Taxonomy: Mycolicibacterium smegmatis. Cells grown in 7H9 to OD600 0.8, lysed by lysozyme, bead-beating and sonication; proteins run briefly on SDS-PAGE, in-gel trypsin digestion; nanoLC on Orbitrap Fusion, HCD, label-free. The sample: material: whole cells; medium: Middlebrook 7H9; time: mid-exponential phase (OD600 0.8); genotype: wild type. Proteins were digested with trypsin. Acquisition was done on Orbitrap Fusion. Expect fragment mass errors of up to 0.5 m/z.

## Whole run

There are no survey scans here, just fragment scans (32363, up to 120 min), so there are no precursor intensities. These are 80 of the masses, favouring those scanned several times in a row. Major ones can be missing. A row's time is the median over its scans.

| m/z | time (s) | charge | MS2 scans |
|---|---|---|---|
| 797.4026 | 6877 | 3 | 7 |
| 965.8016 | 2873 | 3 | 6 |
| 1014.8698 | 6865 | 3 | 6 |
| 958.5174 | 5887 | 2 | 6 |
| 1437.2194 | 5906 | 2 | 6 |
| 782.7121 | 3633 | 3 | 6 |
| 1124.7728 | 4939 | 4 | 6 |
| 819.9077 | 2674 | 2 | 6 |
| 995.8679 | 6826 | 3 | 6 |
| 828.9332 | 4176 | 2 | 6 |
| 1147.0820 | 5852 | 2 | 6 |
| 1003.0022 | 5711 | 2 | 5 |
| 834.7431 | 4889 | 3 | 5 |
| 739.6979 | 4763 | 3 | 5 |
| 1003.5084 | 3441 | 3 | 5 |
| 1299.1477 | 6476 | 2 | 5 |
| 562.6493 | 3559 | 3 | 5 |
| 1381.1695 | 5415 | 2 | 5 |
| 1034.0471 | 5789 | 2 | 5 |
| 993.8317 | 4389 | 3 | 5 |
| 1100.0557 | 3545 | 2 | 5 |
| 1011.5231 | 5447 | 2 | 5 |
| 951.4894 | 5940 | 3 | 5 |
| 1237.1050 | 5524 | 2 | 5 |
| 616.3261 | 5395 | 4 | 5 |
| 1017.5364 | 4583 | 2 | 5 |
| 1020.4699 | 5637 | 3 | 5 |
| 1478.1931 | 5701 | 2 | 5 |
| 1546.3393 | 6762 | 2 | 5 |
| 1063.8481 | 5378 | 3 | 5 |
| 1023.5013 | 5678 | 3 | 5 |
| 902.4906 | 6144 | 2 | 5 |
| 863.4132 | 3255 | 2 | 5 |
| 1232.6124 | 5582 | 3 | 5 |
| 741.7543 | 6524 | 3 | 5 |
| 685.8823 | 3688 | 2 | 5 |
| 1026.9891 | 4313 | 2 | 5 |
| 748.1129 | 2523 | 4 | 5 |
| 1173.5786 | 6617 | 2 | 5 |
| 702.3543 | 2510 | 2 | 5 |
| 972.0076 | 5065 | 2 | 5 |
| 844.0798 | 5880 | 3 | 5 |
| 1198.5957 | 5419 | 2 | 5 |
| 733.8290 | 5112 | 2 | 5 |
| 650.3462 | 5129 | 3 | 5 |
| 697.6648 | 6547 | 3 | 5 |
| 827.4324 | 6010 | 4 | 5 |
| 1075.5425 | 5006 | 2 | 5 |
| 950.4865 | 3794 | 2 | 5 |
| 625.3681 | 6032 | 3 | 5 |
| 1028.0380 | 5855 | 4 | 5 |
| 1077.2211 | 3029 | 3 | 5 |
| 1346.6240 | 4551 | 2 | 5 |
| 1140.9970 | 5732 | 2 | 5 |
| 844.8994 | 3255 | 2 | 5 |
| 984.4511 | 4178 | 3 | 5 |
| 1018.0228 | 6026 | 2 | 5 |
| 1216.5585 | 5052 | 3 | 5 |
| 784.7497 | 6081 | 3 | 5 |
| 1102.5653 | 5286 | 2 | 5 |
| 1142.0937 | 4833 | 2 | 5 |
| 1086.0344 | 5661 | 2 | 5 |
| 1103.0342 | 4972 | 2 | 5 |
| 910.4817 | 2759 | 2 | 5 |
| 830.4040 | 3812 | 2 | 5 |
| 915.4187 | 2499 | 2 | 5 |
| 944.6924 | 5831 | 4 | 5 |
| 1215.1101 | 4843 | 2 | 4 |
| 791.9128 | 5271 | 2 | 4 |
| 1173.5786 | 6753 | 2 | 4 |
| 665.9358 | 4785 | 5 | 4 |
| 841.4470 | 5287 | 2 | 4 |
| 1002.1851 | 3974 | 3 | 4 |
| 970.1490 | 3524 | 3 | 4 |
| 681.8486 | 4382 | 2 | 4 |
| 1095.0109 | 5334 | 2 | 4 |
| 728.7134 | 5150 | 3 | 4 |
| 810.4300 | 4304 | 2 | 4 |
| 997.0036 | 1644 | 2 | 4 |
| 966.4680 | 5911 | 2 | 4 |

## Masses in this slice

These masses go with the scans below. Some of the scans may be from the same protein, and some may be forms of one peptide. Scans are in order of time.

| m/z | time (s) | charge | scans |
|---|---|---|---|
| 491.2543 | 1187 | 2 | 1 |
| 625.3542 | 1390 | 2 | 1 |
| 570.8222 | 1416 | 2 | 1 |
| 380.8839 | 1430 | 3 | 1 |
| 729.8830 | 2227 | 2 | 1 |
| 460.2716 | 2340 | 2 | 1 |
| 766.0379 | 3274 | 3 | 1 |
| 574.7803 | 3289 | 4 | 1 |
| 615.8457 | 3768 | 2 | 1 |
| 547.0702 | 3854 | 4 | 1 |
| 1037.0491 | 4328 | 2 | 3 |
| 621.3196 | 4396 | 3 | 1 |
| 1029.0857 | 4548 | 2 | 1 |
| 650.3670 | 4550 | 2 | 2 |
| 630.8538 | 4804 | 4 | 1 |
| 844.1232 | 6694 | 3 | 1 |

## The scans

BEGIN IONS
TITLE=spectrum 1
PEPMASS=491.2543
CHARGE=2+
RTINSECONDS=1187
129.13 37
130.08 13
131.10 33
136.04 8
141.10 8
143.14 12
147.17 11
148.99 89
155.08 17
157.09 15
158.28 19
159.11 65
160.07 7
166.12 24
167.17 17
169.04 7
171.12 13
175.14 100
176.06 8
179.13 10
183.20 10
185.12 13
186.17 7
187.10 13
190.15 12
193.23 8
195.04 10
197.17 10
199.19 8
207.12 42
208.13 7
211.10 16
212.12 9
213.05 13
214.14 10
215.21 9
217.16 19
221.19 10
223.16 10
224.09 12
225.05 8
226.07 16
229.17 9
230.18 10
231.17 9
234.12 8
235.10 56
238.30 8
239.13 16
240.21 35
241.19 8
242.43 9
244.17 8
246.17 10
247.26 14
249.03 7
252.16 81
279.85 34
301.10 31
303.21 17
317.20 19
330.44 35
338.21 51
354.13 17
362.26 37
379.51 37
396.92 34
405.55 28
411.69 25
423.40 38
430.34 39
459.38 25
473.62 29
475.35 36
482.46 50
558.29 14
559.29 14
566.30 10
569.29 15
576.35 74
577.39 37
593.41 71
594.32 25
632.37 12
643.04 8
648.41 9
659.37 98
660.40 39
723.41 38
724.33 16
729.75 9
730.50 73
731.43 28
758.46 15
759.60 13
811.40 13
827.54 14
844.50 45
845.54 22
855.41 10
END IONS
Identified fragments: 175.14 is y1 | 246.17 is y2 | 317.20 is y3 | 430.34 is y4 | 593.41 is y5 | 730.50 is y6 | 844.50 is y7 | 252.16 is b2 | 229.17 is y2-NH3 | 234.12 is b2-H2O | 235.10 is b2-NH3 | 224.09 is a2 | 482.46 is parent-H2O^2 | 136.04 is imm Y | 594.32 is y5 M+1 | 731.43 is y6 M+1 | 845.54 is y7 M+1
Possible identities: {"HNHYIAAR": 0.99}

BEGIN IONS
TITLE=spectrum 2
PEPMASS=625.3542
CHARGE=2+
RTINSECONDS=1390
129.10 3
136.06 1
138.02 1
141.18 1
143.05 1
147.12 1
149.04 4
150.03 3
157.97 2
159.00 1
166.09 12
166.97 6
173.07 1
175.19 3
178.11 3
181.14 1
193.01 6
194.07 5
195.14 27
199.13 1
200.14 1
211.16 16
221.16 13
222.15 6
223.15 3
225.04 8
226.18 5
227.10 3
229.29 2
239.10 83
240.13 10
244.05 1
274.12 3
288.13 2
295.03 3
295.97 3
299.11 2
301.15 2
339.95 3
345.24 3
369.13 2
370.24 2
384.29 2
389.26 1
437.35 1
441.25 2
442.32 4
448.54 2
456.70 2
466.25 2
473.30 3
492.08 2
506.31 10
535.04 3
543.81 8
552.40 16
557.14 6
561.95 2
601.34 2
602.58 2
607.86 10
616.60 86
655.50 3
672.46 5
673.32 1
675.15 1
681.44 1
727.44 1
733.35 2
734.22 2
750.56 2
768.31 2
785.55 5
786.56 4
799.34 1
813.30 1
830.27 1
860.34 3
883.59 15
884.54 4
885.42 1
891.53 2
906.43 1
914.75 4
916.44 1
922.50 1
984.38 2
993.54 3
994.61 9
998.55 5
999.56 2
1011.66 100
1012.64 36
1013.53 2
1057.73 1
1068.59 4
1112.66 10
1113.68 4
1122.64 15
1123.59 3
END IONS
Identified fragments: 473.30 is y4 | 601.34 is y5 | 672.46 is y6 | 785.55 is y7 | 1011.66 is y9 | 506.31 is y9^2 | 1112.66 is y10 | 239.10 is b2 | 552.40 is b10^2 | 129.10 is y1-H2O | 655.50 is y6-NH3 | 993.54 is y9-H2O | 994.61 is y9-NH3 | 221.16 is b2-H2O | 211.16 is a2 | 616.60 is parent-H2O^2 | 673.32 is y6 M+1 | 1012.64 is y9 M+1 | 1113.68 is y10 M+1
Possible identities: {"HTPEIAQGLRK": 0.99}

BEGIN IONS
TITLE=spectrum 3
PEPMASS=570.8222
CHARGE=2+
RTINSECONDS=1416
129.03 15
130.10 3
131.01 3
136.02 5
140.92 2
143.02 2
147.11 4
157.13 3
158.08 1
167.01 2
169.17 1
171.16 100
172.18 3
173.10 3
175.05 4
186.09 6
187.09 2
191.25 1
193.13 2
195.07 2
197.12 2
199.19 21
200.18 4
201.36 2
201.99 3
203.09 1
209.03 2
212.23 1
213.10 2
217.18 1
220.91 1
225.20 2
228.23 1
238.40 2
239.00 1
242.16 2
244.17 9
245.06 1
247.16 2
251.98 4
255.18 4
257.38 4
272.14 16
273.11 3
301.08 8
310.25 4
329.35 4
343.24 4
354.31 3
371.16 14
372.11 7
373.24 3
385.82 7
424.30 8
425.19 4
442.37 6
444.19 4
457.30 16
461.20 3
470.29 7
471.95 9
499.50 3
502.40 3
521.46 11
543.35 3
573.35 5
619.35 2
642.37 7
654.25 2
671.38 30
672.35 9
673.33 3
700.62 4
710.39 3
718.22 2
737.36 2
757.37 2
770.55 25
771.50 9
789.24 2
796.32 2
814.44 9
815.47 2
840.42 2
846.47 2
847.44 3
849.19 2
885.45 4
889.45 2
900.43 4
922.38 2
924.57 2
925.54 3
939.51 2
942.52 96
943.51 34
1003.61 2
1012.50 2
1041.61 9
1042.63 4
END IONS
Identified fragments: 147.11 is y1 | 301.08 is y3 | 457.30 is y4 | 671.38 is y6 | 770.55 is y7 | 385.82 is y7^2 | 885.45 is y8 | 942.52 is y9 | 471.95 is y9^2 | 1041.61 is y10 | 521.46 is y10^2 | 199.19 is b2 | 371.16 is b4 | 470.29 is b5 | 129.03 is y1-H2O | 924.57 is y9-H2O | 925.54 is y9-NH3 | 171.16 is a2 | 343.24 is a4 | 672.35 is y6 M+1 | 771.50 is y7 M+1 | 943.51 is y9 M+1 | 1042.63 is y10 M+1
Possible identities: {"VVGDVVDRPGK": 0.99}

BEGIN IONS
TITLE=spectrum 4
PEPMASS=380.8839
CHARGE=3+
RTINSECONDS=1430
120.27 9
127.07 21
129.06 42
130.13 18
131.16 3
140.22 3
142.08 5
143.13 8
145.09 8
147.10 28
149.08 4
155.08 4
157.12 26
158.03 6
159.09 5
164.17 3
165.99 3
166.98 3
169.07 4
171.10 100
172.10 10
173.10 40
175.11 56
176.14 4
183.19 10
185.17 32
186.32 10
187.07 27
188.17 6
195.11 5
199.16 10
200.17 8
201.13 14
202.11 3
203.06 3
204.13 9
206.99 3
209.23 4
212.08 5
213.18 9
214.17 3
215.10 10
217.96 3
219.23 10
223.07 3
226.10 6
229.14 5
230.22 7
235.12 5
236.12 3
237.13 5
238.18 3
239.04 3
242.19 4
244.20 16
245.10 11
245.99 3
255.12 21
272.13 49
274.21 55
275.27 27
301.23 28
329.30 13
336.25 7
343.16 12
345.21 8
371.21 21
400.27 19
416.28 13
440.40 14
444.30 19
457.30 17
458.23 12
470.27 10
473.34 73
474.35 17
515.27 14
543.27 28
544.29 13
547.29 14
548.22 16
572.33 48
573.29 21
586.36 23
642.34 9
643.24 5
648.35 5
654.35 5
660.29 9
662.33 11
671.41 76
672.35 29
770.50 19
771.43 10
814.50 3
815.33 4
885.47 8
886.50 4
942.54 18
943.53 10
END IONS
Same neutral mass as scan 3, at another charge and at about the same time. Recurring here: scan 3's b5, y1, y3, y4, y6, y7, y8 and y9.
Identified fragments: 147.10 is y1 | 204.13 is y2 | 301.23 is y3 | 457.30 is y4 | 229.14 is y4^2 | 572.33 is y5 | 671.41 is y6 | 336.25 is y6^2 | 770.50 is y7 | 885.47 is y8 | 942.54 is y9 | 199.16 is b2 | 371.21 is b4 | 470.27 is b5 | 654.35 is y6-NH3 | 171.10 is a2 | 129.06 is y1-H2O or b3^2 | 343.16 is b7^2 or a4 | 573.29 is y5 M+1 | 672.35 is y6 M+1 | 771.43 is y7 M+1 | 886.50 is y8 M+1 | 943.53 is y9 M+1
Possible identities: {"VVGDVVDRPGK": 0.99}

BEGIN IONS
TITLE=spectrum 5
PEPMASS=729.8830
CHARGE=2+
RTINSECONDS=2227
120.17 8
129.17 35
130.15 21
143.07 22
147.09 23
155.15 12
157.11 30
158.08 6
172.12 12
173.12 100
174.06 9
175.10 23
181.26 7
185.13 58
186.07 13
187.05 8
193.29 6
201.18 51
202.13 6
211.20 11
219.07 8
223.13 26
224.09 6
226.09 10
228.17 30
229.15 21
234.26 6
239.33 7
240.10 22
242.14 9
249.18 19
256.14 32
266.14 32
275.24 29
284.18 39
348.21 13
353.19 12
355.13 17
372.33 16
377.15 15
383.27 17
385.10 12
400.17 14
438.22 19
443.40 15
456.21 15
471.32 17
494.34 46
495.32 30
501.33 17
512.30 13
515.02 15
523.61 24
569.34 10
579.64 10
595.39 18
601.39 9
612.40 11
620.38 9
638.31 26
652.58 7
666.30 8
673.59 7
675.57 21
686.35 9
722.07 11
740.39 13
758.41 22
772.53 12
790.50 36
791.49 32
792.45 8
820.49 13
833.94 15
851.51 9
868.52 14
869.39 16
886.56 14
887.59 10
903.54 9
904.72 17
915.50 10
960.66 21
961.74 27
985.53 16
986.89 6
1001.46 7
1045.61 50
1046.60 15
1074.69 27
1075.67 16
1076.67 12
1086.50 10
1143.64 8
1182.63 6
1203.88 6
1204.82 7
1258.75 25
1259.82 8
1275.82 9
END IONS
Identified fragments: 147.09 is y1 | 284.18 is y2 | 494.34 is y4 | 595.39 is y5 | 758.41 is y6 | 886.56 is y7 | 985.53 is y8 | 1086.50 is y9 | 1143.64 is y10 | 1258.75 is y11 | 686.35 is y12^2 | 201.18 is b2 | 129.17 is y1-H2O | 266.14 is y2-H2O | 740.39 is y6-H2O | 868.52 is y7-H2O | 355.13 is b4-H2O | 456.21 is b5-H2O | 173.12 is a2 | 887.59 is y7 M+1 | 1259.82 is y11 M+1
Possible identities: {"SIDGTVQYTPLHK": 0.99}

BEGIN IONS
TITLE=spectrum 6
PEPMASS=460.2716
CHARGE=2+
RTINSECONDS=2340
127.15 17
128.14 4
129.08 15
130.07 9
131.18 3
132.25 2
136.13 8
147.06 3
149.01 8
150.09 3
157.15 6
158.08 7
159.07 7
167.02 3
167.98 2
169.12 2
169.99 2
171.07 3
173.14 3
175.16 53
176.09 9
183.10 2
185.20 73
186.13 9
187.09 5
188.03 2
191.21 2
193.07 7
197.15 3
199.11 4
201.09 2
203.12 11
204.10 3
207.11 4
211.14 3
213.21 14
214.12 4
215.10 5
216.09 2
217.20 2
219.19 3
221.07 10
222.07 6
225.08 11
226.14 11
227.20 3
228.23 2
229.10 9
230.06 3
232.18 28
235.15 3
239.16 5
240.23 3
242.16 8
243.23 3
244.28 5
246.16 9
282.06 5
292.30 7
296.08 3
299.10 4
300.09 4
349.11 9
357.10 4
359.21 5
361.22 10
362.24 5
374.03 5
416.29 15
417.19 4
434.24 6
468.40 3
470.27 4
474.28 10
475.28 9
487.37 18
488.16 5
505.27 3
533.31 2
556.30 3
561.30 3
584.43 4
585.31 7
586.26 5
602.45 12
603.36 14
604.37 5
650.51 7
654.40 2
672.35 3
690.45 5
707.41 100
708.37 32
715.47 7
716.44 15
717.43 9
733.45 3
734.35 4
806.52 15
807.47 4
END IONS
Identified fragments: 175.16 is y1 | 246.16 is y2 | 359.21 is y3 | 416.29 is y4 | 487.37 is y5 | 707.41 is y7 | 806.52 is y8 | 213.21 is b2 | 561.30 is b6 | 157.15 is y1-H2O | 158.08 is y1-NH3 | 229.10 is y2-NH3 | 470.27 is y5-NH3 | 185.20 is a2 | 242.16 is a3 | 136.13 is imm Y | 417.19 is y4 M+1 | 708.37 is y7 M+1 | 807.47 is y8 M+1
Possible identities: {"LVGYAGIAR": 0.99}

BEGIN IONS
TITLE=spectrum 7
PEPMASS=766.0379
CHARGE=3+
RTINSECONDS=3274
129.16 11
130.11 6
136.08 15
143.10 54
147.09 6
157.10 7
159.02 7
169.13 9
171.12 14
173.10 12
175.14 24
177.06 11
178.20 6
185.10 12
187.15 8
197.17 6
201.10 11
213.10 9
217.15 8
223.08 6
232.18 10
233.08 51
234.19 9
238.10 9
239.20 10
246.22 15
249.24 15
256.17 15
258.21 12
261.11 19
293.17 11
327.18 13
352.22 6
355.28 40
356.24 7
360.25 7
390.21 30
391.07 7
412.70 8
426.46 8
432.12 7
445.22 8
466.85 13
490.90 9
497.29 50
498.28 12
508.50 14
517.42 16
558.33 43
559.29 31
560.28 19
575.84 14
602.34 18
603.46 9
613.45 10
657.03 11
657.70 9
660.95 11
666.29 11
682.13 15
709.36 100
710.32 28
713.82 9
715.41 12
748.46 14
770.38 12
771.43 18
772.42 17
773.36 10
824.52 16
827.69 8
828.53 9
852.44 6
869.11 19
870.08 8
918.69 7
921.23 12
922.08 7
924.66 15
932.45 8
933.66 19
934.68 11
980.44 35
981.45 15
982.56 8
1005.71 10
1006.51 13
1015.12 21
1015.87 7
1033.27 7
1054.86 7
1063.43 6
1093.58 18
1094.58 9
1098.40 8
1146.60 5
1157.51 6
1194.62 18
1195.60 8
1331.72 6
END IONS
Identified fragments: 175.14 is y1 | 232.18 is y2 | 360.25 is y3 | 497.29 is y4 | 249.24 is y4^2 | 709.36 is y6 | 355.28 is y6^2 | 824.52 is y7 | 412.70 is y7^2 | 980.44 is y9 | 490.90 is y9^2 | 1093.58 is y10 | 1194.62 is y11 | 1331.72 is y12 | 666.29 is y12^2 | 869.11 is y15^2 | 933.66 is y16^2 | 1015.12 is y17^2 | 1063.43 is y18^2 | 171.12 is b2 | 852.44 is b7 | 602.34 is b10^2 | 1033.27 is b18^2 | 157.10 is y1-H2O | 143.10 is a2 | 136.08 is imm Y | 498.28 is y4 M+1 | 710.32 is y6 M+1 | 981.45 is y9 M+1 | 1094.58 is y10 M+1 | 1195.60 is y11 M+1
Possible identities: {"AVPYEYEIHTIGVDPDHQGR": 0.99}

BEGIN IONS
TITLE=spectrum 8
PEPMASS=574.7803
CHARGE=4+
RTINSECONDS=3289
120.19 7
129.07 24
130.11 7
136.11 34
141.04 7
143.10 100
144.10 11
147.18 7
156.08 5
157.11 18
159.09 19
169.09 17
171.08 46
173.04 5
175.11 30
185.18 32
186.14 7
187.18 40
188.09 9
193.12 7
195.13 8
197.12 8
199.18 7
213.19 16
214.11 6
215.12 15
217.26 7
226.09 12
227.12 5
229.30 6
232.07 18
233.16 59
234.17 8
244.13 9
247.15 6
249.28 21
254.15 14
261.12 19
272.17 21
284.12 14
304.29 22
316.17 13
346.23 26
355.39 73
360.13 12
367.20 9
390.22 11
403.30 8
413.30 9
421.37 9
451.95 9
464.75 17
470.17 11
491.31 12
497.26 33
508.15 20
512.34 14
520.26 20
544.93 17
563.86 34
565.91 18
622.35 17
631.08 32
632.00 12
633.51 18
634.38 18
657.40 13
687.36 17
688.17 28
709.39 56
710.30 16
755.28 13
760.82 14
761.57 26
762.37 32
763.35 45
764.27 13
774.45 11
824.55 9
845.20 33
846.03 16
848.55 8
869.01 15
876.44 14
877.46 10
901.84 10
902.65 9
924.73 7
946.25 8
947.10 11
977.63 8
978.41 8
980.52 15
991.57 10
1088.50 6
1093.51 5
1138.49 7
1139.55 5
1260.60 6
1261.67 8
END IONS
Same neutral mass as scan 7, in a different charge state and at about the same time. Shared peaks include scan 7's y4, y4^2, y6, y6^2, y7, y9, y10 and y15^2.
Identified fragments: 175.11 is y1 | 232.07 is y2 | 360.13 is y3 | 497.26 is y4 | 249.28 is y4^2 | 709.39 is y6 | 355.39 is y6^2 | 824.55 is y7 | 980.52 is y9 | 1093.51 is y10 | 869.01 is y15^2 | 171.08 is b2 | 687.36 is b12^2 | 157.11 is y1-H2O | 215.12 is y2-NH3 | 143.10 is a2 | 136.11 is imm Y | 710.30 is y6 M+1
Possible identities: {"AVPYEYEIHTIGVDPDHQGR": 0.99}

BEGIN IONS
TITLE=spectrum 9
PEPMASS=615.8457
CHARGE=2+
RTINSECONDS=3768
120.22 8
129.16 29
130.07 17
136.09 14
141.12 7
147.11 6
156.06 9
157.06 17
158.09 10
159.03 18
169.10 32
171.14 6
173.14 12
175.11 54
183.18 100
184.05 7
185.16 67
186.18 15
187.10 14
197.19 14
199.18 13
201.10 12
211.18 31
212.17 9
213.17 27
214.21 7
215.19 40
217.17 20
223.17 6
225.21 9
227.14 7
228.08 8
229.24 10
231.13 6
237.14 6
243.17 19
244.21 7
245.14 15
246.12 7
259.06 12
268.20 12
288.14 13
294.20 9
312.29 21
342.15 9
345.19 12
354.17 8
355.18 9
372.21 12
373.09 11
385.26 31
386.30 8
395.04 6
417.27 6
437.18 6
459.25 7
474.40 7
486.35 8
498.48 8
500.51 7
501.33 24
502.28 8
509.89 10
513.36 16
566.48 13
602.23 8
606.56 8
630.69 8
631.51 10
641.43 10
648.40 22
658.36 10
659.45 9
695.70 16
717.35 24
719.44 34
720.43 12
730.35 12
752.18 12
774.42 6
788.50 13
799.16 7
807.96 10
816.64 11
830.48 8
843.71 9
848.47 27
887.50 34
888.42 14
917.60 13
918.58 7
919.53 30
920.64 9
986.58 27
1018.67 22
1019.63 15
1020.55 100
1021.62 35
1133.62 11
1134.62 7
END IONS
Identified fragments: 175.11 is y1 | 246.12 is y2 | 345.19 is y3 | 501.33 is y5 | 648.40 is y6 | 719.44 is y7 | 848.47 is y8 | 919.53 is y9 | 1020.55 is y10 | 1133.62 is y11 | 211.18 is b2 | 312.29 is b3 | 730.35 is b7 | 830.48 is y8-H2O | 294.20 is b3-H2O | 183.18 is a2 | 355.18 is a4 | 120.22 is imm F | 502.28 is y5 M+1 | 720.43 is y7 M+1 | 920.64 is y9 M+1 | 1021.62 is y10 M+1 | 1134.62 is y11 M+1
Possible identities: {"PITAEAFGVVAR": 0.99}

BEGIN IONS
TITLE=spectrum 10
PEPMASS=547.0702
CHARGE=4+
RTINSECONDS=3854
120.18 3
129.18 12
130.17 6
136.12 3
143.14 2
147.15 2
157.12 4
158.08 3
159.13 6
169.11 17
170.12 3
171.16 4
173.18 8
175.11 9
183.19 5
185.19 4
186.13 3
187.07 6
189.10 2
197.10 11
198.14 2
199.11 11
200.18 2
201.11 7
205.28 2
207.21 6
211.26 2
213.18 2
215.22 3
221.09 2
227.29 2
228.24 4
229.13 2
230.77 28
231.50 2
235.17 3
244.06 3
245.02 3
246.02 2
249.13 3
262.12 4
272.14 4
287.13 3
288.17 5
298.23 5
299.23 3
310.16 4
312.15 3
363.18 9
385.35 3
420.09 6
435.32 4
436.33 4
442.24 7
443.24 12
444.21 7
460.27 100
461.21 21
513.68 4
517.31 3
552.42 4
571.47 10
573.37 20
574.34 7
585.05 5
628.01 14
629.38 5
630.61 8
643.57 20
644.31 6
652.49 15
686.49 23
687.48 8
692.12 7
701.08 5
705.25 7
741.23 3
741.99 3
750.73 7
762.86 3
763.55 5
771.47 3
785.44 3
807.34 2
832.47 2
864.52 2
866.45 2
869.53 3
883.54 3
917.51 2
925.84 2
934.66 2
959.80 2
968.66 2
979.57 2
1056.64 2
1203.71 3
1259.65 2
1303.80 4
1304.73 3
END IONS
Identified fragments: 175.11 is y1 | 262.12 is y2 | 363.18 is y3 | 460.27 is y4 | 230.77 is y4^2 | 573.37 is y5 | 686.49 is y6 | 785.44 is y7 | 228.24 is b2 | 869.53 is b8 | 1303.80 is b12 | 652.49 is b12^2 | 157.12 is y1-H2O | 443.24 is y4-NH3 | 864.52 is y8-H2O | 312.15 is b3-NH3 | 643.57 is b12-H2O^2 | 120.18 is imm F | 461.21 is y4 M+1 | 574.34 is y5 M+1 | 687.48 is y6 M+1 | 1304.73 is b12 M+1
Possible identities: {"KVTDKPVTVSFTPVLIPTSR": 0.99}

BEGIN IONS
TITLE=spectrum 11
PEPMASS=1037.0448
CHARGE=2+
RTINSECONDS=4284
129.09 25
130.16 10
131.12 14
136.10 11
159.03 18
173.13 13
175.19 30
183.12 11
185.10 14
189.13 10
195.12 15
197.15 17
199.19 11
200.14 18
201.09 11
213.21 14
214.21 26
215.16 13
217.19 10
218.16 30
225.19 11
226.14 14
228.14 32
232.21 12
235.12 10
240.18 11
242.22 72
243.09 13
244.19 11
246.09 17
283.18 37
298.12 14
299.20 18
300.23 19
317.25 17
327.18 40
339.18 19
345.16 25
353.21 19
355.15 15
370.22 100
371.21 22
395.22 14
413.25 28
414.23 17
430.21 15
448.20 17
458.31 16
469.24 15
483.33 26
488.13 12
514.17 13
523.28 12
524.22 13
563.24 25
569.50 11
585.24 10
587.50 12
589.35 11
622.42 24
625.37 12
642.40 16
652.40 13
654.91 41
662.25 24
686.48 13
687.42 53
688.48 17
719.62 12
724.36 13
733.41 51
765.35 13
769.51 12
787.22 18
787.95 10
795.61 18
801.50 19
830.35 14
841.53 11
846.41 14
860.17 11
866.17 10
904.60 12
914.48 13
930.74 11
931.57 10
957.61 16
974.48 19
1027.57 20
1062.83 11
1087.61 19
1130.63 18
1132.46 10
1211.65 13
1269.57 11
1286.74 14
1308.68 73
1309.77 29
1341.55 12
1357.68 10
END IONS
Identified fragments: 218.16 is y2 | 448.20 is y4 | 563.24 is y5 | 662.25 is y6 | 733.41 is y7 | 846.41 is y8 | 974.48 is y9 | 1087.61 is y10 | 1286.74 is y12 | 1357.68 is y13 | 914.48 is y18^2 | 159.03 is b2 | 246.09 is b3 | 345.16 is b4 | 458.31 is b5 | 129.09 is y1-H2O | 200.14 is y2-H2O | 228.14 is b3-H2O | 327.18 is b4-H2O | 131.12 is a2 | 317.25 is a4 | 430.21 is y4-H2O or a5
Possible identities: {"TGSVIGSNAAQIQIAVDTEAK": 0.99}

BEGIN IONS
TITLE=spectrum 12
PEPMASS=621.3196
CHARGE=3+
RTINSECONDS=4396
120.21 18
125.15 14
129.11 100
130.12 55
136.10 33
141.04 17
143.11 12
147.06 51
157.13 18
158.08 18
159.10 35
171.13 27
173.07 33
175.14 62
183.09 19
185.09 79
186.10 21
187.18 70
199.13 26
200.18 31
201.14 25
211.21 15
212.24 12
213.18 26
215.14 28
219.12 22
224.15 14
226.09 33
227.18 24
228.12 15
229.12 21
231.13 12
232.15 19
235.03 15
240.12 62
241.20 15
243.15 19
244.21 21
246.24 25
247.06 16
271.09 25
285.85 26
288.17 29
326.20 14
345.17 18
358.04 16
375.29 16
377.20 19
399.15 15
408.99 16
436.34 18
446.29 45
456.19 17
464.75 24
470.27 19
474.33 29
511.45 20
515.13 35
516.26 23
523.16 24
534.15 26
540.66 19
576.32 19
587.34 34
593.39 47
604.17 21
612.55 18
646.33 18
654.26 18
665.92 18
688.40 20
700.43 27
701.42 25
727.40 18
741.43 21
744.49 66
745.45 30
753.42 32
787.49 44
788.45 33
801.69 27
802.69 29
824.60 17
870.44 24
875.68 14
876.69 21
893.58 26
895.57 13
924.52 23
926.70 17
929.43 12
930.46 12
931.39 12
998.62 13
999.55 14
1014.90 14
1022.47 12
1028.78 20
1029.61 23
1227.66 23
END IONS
Identified fragments: 175.14 is y1 | 288.17 is y2 | 446.29 is y4 | 593.39 is y5 | 824.60 is y14^2 | 215.14 is b2 | 870.44 is b7 | 157.13 is y1-H2O | 158.08 is y1-NH3 | 576.32 is y5-NH3 | 326.20 is b3-H2O | 187.18 is a2 | 120.21 is imm F
Possible identities: {"LTEFHELVDGQFGTIR": 0.90}

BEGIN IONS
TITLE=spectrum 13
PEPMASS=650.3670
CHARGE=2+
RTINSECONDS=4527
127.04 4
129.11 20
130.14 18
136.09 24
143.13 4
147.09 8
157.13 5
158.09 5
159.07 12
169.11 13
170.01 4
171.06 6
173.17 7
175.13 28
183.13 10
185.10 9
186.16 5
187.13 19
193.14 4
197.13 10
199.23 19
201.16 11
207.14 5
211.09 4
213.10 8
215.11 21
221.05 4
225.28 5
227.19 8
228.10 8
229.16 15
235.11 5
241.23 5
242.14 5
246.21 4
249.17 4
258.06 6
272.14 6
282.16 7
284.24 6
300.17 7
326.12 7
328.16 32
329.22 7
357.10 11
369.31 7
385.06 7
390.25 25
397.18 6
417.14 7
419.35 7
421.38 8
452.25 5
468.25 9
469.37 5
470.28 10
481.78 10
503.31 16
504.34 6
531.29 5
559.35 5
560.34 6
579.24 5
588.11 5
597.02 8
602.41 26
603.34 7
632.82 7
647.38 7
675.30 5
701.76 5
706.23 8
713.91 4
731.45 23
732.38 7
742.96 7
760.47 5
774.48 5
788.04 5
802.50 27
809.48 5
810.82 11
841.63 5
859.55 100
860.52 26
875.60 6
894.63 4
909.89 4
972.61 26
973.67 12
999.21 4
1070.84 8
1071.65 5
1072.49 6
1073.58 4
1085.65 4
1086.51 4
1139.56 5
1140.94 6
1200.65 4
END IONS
Identified fragments: 175.13 is y1 | 246.21 is y2 | 390.25 is y4 | 503.31 is y5 | 602.41 is y6 | 731.45 is y7 | 802.50 is y8 | 859.55 is y9 | 972.61 is y10 | 1085.65 is y11 | 1200.65 is y12 | 215.11 is b2 | 328.16 is b3 | 157.13 is y1-H2O | 229.16 is y2-NH3 | 421.38 is y9-H2O^2 | 197.13 is b2-H2O | 187.13 is a2 | 300.17 is a3 | 470.28 is a5 | 504.34 is y5 M+1 | 603.34 is y6 M+1 | 732.38 is y7 M+1 | 860.52 is y9 M+1 | 973.67 is y10 M+1
Possible identities: {"VDLLGAEVIGSAR": 0.99}

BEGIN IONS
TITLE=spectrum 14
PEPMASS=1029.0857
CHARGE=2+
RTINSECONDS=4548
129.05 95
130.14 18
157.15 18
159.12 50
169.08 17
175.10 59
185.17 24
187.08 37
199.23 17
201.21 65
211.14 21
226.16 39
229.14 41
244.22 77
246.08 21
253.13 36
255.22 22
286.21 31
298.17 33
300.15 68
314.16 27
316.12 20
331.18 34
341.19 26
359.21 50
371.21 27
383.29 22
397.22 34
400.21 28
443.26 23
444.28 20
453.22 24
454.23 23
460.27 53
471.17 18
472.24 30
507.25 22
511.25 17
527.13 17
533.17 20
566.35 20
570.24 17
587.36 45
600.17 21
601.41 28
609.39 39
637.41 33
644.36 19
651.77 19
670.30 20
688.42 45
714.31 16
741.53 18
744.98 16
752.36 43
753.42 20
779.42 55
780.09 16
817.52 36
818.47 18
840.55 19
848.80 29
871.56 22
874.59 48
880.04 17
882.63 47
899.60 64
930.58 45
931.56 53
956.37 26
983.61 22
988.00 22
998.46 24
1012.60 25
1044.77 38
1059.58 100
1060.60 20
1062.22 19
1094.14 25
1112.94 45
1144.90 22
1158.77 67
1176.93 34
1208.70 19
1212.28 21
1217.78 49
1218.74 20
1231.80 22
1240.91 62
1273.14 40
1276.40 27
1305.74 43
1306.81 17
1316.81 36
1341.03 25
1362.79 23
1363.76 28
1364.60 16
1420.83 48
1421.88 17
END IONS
Compared with scan 10, this peptide measures about 128.09 Da lighter. The peaks in common include that scan's y1 and y4. Shifted by that mass: scan 10's b8 to 741.53 (b7 here).
Identified fragments: 175.10 is y1 | 460.27 is y4 | 882.63 is y8 | 983.61 is y9 | 1217.78 is y11 | 609.39 is y11^2 | 1316.81 is y12 | 871.56 is y16^2 | 201.21 is b2 | 316.12 is b3 | 444.28 is b4 | 741.53 is b7 | 840.55 is b8 | 157.15 is y1-H2O | 443.26 is y4-NH3 | 298.17 is b3-H2O | 1218.74 is y11 M+1
Possible identities: {"VTDKPVTVSFTPVLIPTSR": 0.98}

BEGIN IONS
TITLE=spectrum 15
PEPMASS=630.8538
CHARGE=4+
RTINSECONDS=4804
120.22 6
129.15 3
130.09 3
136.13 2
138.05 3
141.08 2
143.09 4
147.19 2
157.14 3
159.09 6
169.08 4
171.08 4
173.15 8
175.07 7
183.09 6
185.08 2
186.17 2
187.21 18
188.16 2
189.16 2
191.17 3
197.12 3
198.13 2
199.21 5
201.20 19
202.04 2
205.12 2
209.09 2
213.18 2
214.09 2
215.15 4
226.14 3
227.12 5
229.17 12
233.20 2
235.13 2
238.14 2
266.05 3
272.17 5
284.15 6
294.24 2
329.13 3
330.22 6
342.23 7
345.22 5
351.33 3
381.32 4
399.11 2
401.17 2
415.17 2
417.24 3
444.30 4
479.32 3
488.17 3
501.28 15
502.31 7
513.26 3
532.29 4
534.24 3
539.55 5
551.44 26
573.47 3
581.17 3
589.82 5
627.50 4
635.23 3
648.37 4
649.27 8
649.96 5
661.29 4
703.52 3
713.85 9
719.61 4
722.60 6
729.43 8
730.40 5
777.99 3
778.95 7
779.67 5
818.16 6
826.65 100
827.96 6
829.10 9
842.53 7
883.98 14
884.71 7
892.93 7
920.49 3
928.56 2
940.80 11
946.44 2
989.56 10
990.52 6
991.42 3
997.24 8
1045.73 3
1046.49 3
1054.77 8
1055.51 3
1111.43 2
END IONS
Relative to scan 9, the neutral mass is about 1289.71 Da heavier. Shared peaks include that scan's y1, y3, y5 and y6.
Identified fragments: 175.07 is y1 | 345.22 is y3 | 444.30 is y4 | 501.28 is y5 | 648.37 is y6 | 227.12 is b2 | 415.17 is b4 | 229.17 is y2-NH3 | 713.85 is y14-NH3^2 or y14-H2O^2 | 120.22 is imm F | 502.31 is y5 M+1
Possible identities: {"EPSTHTIVVLGRPITAEAFGVVAR": 0.90}

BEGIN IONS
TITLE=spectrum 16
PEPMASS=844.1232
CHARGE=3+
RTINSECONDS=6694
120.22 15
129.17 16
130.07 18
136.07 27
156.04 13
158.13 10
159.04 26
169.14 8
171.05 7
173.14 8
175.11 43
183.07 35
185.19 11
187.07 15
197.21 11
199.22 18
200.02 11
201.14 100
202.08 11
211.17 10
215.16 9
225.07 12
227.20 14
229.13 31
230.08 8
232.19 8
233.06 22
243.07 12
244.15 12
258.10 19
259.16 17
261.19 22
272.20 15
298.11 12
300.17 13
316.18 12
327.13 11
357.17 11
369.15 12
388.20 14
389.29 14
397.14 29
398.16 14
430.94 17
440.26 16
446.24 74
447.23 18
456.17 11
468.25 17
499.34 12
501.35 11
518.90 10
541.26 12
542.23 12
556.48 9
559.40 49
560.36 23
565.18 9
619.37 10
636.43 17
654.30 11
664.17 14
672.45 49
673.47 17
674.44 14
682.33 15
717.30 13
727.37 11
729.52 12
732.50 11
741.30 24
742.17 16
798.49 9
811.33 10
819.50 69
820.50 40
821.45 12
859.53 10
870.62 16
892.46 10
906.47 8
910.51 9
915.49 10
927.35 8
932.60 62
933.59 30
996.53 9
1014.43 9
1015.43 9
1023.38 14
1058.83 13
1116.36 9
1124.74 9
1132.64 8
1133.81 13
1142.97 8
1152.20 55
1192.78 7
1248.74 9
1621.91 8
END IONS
Identified fragments: 175.11 is y1 | 389.29 is y3 | 446.24 is y4 | 559.40 is y5 | 672.45 is y6 | 819.50 is y7 | 932.60 is y8 | 1132.64 is y10 | 1023.38 is y18^2 | 1058.83 is y19^2 | 1116.36 is y20^2 | 229.13 is b2 | 300.17 is b3 | 910.51 is b9 | 158.13 is y1-NH3 | 397.14 is b4-H2O | 468.25 is b5-H2O | 892.46 is b9-H2O | 201.14 is a2 | 272.20 is a3 | 120.22 is imm F | 136.07 is imm Y | 447.23 is y4 M+1 | 560.36 is y5 M+1 | 673.47 is y6 M+1 | 820.50 is y7 M+1 | 933.59 is y8 M+1
Possible identities: {"EVADASLSHPYLDTVLFILGITR": 0.99}

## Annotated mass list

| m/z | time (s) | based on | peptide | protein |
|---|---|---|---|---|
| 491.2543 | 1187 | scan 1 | HNHYIAAR | rimI |
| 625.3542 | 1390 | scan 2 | HTPEIAQGLRK | argC |
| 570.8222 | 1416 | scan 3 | VVGDVVDRPGK | serB |
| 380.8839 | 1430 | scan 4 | VVGDVVDRPGK | serB |
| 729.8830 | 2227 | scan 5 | SIDGTVQYTPLHK | rimI |
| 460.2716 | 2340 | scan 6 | LVGYAGIAR | rimI |
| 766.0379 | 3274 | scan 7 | AVPYEYEIHTIGVDPDHQGR | rimI |
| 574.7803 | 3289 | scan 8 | AVPYEYEIHTIGVDPDHQGR | rimI |
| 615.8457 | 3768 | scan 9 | PITAEAFGVVAR | serB |
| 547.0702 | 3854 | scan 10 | KVTDKPVTVSFTPVLIPTSR | argC |
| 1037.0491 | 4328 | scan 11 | TGSVIGSNAAQIQIAVDTEAK | argC |
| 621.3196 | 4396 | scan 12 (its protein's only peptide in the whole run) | LTEFHELVDGQFGTIR | DUF3046 domain-containing protein (A0QVU7) (rests on one peptide) |
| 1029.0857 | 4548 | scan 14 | VTDKPVTVSFTPVLIPTSR | argC |
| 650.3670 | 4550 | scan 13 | VDLLGAEVIGSAR | argC |
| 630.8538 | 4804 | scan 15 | EPSTHTIVVLGRPITAEAFGVVAR | serB |
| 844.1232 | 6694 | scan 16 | EVADASLSHPYLDTVLFILGITR | serB |

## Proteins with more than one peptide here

- Scans 1, 5, 6, 7 and 8: 4 peptides of Ribosomal-protein-alanine acetyltransferase (rimI, A0QSS0). These scans cover residues 2-14, 47-54, 59-67 and 71-90 of its 158 residues.
- Scans 2, 10, 11, 13 and 14: 5 peptides of N-acetyl-gamma-glutamyl-phosphate reductase (argC, I7GAG8). These scans cover residues 188-200, 210-239 and 281-301 of its 343 residues.
- Scans 3, 4, 9, 15 and 16: 4 peptides of phosphoserine phosphatase (serB, A0QRA0). These scans cover residues 95-118, 312-322 and 370-392 of its 413 residues.